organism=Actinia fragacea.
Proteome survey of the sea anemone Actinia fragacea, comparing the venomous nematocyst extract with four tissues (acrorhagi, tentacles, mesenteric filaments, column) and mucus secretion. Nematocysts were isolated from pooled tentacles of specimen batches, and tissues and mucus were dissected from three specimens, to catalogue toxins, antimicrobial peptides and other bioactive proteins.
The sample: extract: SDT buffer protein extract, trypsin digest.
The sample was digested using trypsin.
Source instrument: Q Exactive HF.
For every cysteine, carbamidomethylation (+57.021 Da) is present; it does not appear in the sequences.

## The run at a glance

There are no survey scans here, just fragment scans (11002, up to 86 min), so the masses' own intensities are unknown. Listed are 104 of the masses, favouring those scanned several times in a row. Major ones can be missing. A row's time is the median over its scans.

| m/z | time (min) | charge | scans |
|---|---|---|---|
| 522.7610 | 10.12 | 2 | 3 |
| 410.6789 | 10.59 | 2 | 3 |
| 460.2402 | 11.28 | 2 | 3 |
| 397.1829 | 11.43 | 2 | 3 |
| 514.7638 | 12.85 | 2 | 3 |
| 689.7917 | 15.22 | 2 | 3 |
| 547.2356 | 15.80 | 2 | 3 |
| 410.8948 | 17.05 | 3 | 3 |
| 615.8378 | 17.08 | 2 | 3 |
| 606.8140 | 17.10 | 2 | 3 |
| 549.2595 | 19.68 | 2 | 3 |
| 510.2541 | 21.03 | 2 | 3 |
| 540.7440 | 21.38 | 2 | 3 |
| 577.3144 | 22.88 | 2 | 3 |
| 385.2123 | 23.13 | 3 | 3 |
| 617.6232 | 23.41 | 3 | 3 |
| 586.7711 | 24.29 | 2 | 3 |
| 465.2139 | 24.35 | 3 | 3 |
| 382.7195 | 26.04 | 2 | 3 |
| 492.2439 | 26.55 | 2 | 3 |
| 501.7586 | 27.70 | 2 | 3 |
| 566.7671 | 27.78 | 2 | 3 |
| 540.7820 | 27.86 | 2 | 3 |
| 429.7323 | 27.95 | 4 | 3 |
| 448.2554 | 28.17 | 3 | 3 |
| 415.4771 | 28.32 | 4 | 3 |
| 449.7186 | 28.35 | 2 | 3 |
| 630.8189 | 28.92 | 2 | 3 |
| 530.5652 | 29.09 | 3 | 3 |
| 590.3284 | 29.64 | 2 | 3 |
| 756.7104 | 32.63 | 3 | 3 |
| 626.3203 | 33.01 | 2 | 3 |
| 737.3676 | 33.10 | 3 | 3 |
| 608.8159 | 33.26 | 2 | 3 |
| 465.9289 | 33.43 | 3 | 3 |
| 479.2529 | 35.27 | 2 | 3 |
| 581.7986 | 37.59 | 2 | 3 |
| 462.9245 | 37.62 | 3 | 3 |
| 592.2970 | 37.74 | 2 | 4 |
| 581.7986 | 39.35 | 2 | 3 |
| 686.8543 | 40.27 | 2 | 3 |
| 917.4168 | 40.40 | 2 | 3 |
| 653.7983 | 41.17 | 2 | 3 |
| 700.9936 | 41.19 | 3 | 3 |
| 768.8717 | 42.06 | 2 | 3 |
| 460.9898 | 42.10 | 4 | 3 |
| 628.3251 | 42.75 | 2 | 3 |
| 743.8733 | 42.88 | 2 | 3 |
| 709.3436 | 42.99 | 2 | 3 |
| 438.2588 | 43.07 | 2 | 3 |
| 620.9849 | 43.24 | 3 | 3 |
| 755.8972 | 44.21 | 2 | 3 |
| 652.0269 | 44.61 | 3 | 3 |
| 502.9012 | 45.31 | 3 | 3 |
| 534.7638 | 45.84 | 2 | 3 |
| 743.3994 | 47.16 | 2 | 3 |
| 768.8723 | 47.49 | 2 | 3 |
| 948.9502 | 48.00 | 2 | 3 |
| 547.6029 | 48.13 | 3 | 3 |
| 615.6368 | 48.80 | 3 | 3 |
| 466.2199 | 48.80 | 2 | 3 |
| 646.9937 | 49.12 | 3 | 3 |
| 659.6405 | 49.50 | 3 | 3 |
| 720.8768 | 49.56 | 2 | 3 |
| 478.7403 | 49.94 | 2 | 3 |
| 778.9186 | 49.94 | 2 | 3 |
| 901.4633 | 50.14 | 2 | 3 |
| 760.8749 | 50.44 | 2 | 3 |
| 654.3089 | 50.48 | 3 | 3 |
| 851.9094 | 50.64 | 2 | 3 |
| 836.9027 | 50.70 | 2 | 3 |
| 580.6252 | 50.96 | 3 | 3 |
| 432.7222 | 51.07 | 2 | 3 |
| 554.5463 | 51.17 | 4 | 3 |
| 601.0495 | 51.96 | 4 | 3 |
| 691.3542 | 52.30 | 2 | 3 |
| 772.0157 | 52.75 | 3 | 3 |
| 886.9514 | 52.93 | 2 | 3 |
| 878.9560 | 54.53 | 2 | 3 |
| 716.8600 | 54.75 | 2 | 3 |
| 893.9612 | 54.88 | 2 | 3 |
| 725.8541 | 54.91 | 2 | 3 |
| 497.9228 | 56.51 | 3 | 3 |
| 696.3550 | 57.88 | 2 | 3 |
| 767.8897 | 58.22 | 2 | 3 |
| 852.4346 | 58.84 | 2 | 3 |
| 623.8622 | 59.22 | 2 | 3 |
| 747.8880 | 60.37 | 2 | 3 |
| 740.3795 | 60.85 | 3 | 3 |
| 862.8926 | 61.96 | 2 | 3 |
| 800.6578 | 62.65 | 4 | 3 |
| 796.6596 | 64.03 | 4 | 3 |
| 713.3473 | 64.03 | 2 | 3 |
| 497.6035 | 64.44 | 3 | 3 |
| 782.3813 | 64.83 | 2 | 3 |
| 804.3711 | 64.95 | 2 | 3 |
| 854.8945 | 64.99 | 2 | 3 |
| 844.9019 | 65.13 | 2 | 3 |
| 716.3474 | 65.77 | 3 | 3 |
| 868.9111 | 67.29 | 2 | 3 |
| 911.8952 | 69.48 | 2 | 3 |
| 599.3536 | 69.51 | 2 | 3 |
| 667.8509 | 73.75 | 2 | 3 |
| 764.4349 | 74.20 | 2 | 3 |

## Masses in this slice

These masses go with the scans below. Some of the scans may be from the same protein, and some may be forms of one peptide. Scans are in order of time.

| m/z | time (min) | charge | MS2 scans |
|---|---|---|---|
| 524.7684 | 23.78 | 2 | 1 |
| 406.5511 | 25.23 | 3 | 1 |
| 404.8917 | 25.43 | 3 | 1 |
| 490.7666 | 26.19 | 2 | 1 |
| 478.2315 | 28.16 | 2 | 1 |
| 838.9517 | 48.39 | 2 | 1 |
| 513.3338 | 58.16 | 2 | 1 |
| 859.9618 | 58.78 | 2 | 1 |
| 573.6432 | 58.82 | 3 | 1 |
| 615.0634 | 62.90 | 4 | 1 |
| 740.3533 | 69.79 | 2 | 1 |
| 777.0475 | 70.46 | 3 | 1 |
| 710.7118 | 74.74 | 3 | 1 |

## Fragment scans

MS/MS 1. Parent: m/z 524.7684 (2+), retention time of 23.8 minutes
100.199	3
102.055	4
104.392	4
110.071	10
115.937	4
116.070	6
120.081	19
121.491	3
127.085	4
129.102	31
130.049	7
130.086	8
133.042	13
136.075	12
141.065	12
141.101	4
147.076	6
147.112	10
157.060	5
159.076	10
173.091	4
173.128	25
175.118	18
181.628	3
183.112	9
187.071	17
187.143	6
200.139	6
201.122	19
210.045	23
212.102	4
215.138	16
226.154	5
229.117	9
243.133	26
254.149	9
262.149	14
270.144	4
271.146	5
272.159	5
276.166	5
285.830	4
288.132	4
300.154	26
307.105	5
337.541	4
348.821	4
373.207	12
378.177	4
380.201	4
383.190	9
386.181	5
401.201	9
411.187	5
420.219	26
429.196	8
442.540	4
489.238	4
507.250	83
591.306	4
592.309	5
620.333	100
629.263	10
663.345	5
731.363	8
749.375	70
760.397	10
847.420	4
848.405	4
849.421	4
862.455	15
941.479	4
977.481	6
Assignment: ADLELSGSTR 0.99
Source protein: Integrin alpha-6-like isoform X1 (LOC116297962, A0A6P8IBG7, Actinia tenebrosa)
Fragment assignments: 620.333 y6, 507.250 y5, 749.375 y7, 243.133 internal LE, 300.154 b3, 420.219 y4, 173.128 internal LS-CO, 201.122 internal LS, 175.118 y1, 187.071 b2, 215.138 internal LE-CO, 862.455 y8, 159.076 a2, 229.117 internal DL, 401.201 a4, 183.112 internal LS-H2O, 731.363 y7-H2O, 429.196 b4, 977.481 y9, 411.187 b4-H2O, 272.159 a3, 276.166 y2, 102.055 Imm-E, 489.238 y5-H2O

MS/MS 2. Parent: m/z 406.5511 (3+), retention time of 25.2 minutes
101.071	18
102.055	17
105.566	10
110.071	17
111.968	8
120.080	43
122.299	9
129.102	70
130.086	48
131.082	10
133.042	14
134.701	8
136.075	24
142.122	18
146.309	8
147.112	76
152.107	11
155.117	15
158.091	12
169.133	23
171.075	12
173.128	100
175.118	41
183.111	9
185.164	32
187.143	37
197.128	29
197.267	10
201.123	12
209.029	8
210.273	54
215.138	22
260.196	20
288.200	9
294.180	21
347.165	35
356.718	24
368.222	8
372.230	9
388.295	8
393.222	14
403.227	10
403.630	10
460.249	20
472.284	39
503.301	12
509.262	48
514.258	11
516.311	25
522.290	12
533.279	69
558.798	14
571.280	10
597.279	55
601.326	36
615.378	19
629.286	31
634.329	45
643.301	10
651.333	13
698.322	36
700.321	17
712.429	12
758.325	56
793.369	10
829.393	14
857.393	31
Assignment: no confident match

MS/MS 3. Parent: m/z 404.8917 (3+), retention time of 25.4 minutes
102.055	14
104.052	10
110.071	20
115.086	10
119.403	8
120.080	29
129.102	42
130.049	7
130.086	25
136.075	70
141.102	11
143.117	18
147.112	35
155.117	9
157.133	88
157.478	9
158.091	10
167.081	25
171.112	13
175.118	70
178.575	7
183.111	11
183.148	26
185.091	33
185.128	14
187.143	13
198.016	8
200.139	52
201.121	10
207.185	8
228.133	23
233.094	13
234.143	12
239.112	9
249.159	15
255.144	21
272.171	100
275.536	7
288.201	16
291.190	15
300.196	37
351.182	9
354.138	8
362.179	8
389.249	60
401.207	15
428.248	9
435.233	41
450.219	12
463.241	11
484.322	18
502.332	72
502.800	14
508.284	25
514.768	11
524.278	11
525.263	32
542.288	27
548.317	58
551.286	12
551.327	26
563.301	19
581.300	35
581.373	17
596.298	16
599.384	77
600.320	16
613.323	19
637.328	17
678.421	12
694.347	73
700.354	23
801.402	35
Assignment: ALNITHLESSK 0.99
Source protein: Early endosome antigen 1-like (LOC116305142, A0A6P8IUA8, Actinia tenebrosa)
Fragment assignments: 157.133 a2, 129.102 y1-H2O, 801.402 y7, 147.112 y1, 525.263 b10-NH3^2, 130.086 y1-NH3, 700.354 y6, 110.071 Imm-H, 563.301 y5, 401.207 y7^2, 102.055 Imm-E, 185.128 b2, 234.143 y2, 450.219 y4, 514.768 y9^2

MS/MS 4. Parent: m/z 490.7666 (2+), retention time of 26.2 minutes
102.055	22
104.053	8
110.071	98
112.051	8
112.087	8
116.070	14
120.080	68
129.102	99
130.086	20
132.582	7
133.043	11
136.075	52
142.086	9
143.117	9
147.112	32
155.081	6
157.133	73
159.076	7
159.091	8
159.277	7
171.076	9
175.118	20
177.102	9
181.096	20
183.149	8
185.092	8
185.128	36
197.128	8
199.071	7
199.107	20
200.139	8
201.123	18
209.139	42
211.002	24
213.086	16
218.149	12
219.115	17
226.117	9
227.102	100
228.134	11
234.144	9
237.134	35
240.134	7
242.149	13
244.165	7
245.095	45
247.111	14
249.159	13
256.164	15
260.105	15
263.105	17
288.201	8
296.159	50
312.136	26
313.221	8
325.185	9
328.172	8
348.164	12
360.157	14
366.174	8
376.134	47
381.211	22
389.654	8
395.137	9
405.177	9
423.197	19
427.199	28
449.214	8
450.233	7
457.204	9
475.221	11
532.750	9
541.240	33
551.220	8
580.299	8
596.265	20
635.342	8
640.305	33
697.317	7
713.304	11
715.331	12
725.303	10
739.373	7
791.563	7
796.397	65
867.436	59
Assignment: IAGVVCYAK 0.99
Source protein: Deleted in malignant brain tumors 1 protein-like isoform X1 (LOC116301326, A0A6P8IHM4, Actinia tenebrosa)
Fragment assignments: 129.102 y1-H2O, 157.133 a2, 796.397 y7, 867.436 y8, 136.075 Imm-Y, 185.128 b2, 541.240 y4, 640.305 y5, 147.112 y1, 381.211 y3, 130.086 y1-NH3, 201.123 y2-NH3, 256.164 internal GVV, 242.149 b3, 218.149 y2, 228.134 internal AGV, 133.043 Imm-C(cam), 395.137 internal CYA, 200.139 y2-H2O, 739.373 y6

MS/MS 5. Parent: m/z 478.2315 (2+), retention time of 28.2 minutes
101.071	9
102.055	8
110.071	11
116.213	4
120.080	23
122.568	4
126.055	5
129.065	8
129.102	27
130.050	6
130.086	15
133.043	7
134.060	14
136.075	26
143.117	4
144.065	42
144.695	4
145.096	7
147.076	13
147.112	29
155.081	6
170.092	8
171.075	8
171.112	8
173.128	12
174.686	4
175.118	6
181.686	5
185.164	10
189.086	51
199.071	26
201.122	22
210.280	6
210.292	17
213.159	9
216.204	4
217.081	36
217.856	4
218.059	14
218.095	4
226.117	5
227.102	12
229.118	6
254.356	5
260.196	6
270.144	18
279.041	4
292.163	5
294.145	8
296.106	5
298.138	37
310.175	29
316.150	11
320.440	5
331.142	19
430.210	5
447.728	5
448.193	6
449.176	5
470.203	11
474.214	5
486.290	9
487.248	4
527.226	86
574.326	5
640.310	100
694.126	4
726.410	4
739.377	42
Assignment: DTVLGCYK 0.99
Source protein: Uncharacterized protein LOC116302295 isoform X1 (LOC116302295, A0A6P8IKV6, Actinia tenebrosa)
Fragment assignments: 640.310 y5, 527.226 y4, 189.086 a2, 739.377 y6, 298.138 b3-H2O, 217.081 b2, 310.175 y2, 147.112 y1, 129.102 y1-H2O, 136.075 Imm-Y, 199.071 b2-H2O, 201.122 internal TV, 331.142 internal LGC, 130.086 y1-NH3, 218.059 internal GC, 173.128 internal TV-CO, 470.203 y3, 316.150 b3, 185.164 internal VL-CO, 213.159 internal VL, 171.112 internal LG, 133.043 Imm-C(cam), 292.163 y2-H2O, 430.210 internal VLGC, 143.117 internal LG-CO

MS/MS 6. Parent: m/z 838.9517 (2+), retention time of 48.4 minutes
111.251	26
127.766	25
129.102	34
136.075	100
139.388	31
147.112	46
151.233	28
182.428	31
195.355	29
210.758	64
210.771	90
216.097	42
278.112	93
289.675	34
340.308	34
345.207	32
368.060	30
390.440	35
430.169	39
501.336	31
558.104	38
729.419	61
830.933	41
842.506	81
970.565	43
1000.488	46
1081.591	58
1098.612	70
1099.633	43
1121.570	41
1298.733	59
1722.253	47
Assignment: YNTSLQQINNLQIK 0.99
Source protein: Early endosome antigen 1-like (LOC116305142, A0A6P8IUA8, Actinia tenebrosa)
Fragment assignments: 136.075 Imm-Y, 278.112 b2, 842.506 y7, 1098.612 y9, 729.419 y6, 1298.733 y11, 1081.591 y9-NH3, 147.112 y1, 970.565 y8, 216.097 internal NT, 129.102 y1-H2O, 501.336 y4

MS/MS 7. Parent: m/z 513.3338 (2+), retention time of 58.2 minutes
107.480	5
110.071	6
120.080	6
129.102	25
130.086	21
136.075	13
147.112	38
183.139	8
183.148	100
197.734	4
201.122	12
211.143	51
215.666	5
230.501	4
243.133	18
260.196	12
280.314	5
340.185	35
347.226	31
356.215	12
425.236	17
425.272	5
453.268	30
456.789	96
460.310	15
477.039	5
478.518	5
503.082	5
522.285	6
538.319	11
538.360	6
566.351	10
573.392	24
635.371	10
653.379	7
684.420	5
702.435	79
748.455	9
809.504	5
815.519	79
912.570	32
Assignment: unassigned

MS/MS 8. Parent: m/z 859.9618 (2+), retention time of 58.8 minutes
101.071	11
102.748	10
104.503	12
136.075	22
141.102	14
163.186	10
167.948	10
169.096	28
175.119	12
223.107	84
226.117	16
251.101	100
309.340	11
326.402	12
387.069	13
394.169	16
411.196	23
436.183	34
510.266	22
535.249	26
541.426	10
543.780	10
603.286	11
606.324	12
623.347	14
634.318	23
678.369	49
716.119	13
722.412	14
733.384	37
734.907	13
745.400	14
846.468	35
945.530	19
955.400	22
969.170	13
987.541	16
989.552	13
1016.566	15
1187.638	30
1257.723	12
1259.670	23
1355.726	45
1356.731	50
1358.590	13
Assignment: SYLPAGNAVIVVVCEK 0.99
Source protein: Probable aminopeptidase NPEPL1 (LOC116306163, A0A6P8IY42, Actinia tenebrosa)
Fragment assignments: 251.101 b2, 223.107 a2, 1356.731 y13 isotope, 678.369 y13^2, 1355.726 y13, 733.384 y6, 846.468 y7, 436.183 y3, 1187.638 y11, 169.096 internal PA, 535.249 y4, 634.318 y5, 411.196 internal PAGNA, 510.266 internal PAGNAV, 136.075 Imm-Y, 945.530 y8, 226.117 internal PAG, 1016.566 y9, 141.102 internal PA-CO, 734.907 y14^2

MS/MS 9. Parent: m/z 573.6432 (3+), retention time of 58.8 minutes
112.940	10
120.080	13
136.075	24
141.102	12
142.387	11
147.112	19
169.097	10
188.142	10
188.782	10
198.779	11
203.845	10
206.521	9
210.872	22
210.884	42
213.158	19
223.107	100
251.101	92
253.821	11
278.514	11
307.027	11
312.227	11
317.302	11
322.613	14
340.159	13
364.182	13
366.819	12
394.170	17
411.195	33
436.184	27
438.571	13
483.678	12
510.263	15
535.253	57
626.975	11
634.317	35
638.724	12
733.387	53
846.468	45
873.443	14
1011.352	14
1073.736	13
The same neutral mass as scan 8, in a different charge state and at about the same time. Recurring here: scan 8's b2, y3, y4, y5, y6 and y7.
Assignment: SYLPAGNAVIVVVCEK 0.99
Source protein: Probable aminopeptidase NPEPL1 (LOC116306163, A0A6P8IY42, Actinia tenebrosa)
Fragment assignments: 223.107 a2, 251.101 b2, 535.253 y4, 733.387 y6, 846.468 y7, 634.317 y5, 411.195 internal PAGNA, 436.184 y3, 136.075 Imm-Y, 147.112 y1, 213.158 internal VI, 510.263 internal PAGNAV, 873.443 b9, 364.182 b3, 340.159 internal PAGN, 141.102 internal PA-CO, 312.227 internal VIV, 169.097 internal PA

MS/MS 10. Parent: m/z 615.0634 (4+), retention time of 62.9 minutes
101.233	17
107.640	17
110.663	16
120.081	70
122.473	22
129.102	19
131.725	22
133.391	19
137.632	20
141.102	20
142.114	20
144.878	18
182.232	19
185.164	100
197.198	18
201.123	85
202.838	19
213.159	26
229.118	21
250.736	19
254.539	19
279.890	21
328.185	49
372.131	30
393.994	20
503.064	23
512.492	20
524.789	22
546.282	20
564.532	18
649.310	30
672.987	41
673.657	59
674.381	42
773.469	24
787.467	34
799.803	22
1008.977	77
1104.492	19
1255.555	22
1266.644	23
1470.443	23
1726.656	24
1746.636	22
Assignment: IVDIPCNIMHTDNFLEEIRK 0.90
Source protein: Probable aminopeptidase NPEPL1 (LOC116306163, A0A6P8IY42, Actinia tenebrosa)
Fragment assignments: 185.164 a2, 1008.977 y16^2, 120.081 Imm-F, 328.185 b3, 674.381 y5, 672.987 y16^3, 787.467 y6, 372.131 internal PCN, 213.159 b2, 524.789 y8^2, 129.102 y1-H2O

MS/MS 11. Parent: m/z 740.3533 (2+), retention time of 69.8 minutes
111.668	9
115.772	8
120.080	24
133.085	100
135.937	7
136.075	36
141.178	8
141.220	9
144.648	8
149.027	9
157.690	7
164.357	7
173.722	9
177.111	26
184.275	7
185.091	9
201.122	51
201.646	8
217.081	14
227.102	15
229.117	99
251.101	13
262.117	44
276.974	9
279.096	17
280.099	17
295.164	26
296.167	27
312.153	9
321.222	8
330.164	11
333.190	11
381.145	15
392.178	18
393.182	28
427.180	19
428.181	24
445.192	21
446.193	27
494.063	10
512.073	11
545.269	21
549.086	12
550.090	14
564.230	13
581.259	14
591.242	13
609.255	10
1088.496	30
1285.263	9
Assignment: unidentified

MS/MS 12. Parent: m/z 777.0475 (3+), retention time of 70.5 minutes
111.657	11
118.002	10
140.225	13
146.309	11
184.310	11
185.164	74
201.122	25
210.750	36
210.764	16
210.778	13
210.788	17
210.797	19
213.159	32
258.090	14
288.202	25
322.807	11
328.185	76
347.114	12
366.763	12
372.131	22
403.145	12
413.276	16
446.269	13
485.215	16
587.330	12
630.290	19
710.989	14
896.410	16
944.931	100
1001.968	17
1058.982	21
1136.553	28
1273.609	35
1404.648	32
Relative to scan 10, this peptide measures about 128.10 Da lighter. Shared peaks include scan 10's b2 and b3. Shifted by that mass, divided by the ion's charge: that scan's y16^2 to 944.931 (y15^2 here).
Assignment: IVDIPCNIMHTDNFLEEIR 0.90
Source protein: Probable aminopeptidase NPEPL1 (LOC116306163, A0A6P8IY42, Actinia tenebrosa)
Fragment assignments: 944.931 y15^2, 328.185 b3, 185.164 a2, 1273.609 y10, 1404.648 y11, 213.159 b2, 1136.553 y9, 288.202 y2, 372.131 internal PCN, 1058.982 y17^2, 485.215 internal IPCN, 896.410 y14^2, 258.090 internal PC

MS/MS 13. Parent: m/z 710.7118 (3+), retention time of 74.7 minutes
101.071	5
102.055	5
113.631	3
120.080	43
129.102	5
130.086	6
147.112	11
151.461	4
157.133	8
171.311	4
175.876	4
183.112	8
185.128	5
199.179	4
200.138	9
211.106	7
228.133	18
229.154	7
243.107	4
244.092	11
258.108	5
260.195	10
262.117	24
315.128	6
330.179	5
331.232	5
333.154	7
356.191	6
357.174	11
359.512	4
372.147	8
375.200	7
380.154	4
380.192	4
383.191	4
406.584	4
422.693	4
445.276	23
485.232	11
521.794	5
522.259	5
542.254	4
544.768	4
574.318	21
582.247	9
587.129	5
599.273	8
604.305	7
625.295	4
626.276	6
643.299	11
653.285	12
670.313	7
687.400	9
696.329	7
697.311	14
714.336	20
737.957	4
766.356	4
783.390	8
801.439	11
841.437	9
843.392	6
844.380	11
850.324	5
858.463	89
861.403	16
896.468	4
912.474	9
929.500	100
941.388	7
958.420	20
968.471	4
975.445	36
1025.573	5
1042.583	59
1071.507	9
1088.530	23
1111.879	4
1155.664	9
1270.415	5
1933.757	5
Assignment: LNEQSAAFNILAGNLENAIK 0.99
Source protein: Basic proline-rich protein-like (LOC116304569, A0A6P8IVP7, Actinia tenebrosa)
Fragment assignments: 929.500 y9, 858.463 y8, 1042.583 y10, 120.080 Imm-F, 975.445 b9, 262.117 internal FN, 445.276 y4, 1088.530 b10, 574.318 y5, 714.336 b7, 958.420 b9-NH3, 228.133 b2, 861.403 b8, 697.311 b7-NH3, 643.299 b6, 844.380 b8-NH3, 801.439 y7, 485.232 b4, 244.092 internal NE, 147.112 y1, 357.174 b3, 260.195 y2, 1071.507 b10-NH3, 841.437 y8-NH3, 687.400 y6, 200.138 a2, 912.474 y9-NH3, 1155.664 y11, 157.133 internal LA-CO, 372.147 internal NEQ, 375.200 internal FNI, 333.154 internal AFN, 211.106 b2-NH3, 696.329 b7-H2O, 843.392 b8-H2O, 315.128 internal ENA, 356.191 internal LAGN, 130.086 y1-NH3, 626.276 b6-NH3, 331.232 y3, 101.071 Imm-Q, 258.108 internal EQ, 185.128 internal LA, 521.794 y10^2, 102.055 Imm-E, 129.102 y1-H2O, 625.295 b6-H2O, 243.107 internal AGN

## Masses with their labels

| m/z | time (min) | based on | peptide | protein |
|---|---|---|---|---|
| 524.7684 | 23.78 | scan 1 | ADLELSGSTR | Integrin alpha-6-like isoform X1 (A0A6P8IBG7) |
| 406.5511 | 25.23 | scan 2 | unassigned | - |
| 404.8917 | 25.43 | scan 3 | ALNITHLESSK | Early endosome antigen 1-like (A0A6P8IUA8) |
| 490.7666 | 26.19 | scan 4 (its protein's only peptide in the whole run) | IAGVVCYAK | Deleted in malignant brain tumors 1 protein-like isoform X1 (A0A6P8IHM4) (rests on one peptide) |
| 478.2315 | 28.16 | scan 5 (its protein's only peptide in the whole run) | DTVLGCYK | Uncharacterized protein LOC116302295 isoform X1 (A0A6P8IKV6) (rests on one peptide) |
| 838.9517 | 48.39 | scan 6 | YNTSLQQINNLQIK | Early endosome antigen 1-like (A0A6P8IUA8) |
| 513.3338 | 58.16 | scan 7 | unassigned | - |
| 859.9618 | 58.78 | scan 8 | SYLPAGNAVIVVVCEK | Probable aminopeptidase NPEPL1 (A0A6P8IY42) |
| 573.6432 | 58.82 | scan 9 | SYLPAGNAVIVVVCEK | Probable aminopeptidase NPEPL1 (A0A6P8IY42) |
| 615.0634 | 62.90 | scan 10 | IVDIPCNIMHTDNFLEEIRK | Probable aminopeptidase NPEPL1 (A0A6P8IY42) |
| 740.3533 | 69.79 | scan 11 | unassigned | - |
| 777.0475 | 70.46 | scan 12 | IVDIPCNIMHTDNFLEEIR | Probable aminopeptidase NPEPL1 (A0A6P8IY42) |
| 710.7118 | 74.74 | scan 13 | LNEQSAAFNILAGNLENAIK | Basic proline-rich protein-like (A0A6P8IVP7) |

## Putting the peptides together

- Scans 3 and 6: 2 peptides of Early endosome antigen 1-like (LOC116305142, A0A6P8IUA8, Actinia tenebrosa). These scans cover residues 355-368 and 692-702 of its 963 residues.
- Scans 8, 9, 10 and 12: 3 peptides of Probable aminopeptidase NPEPL1 (LOC116306163, A0A6P8IY42, Actinia tenebrosa). These scans cover residues 99-114 and 178-197 of its 503 residues.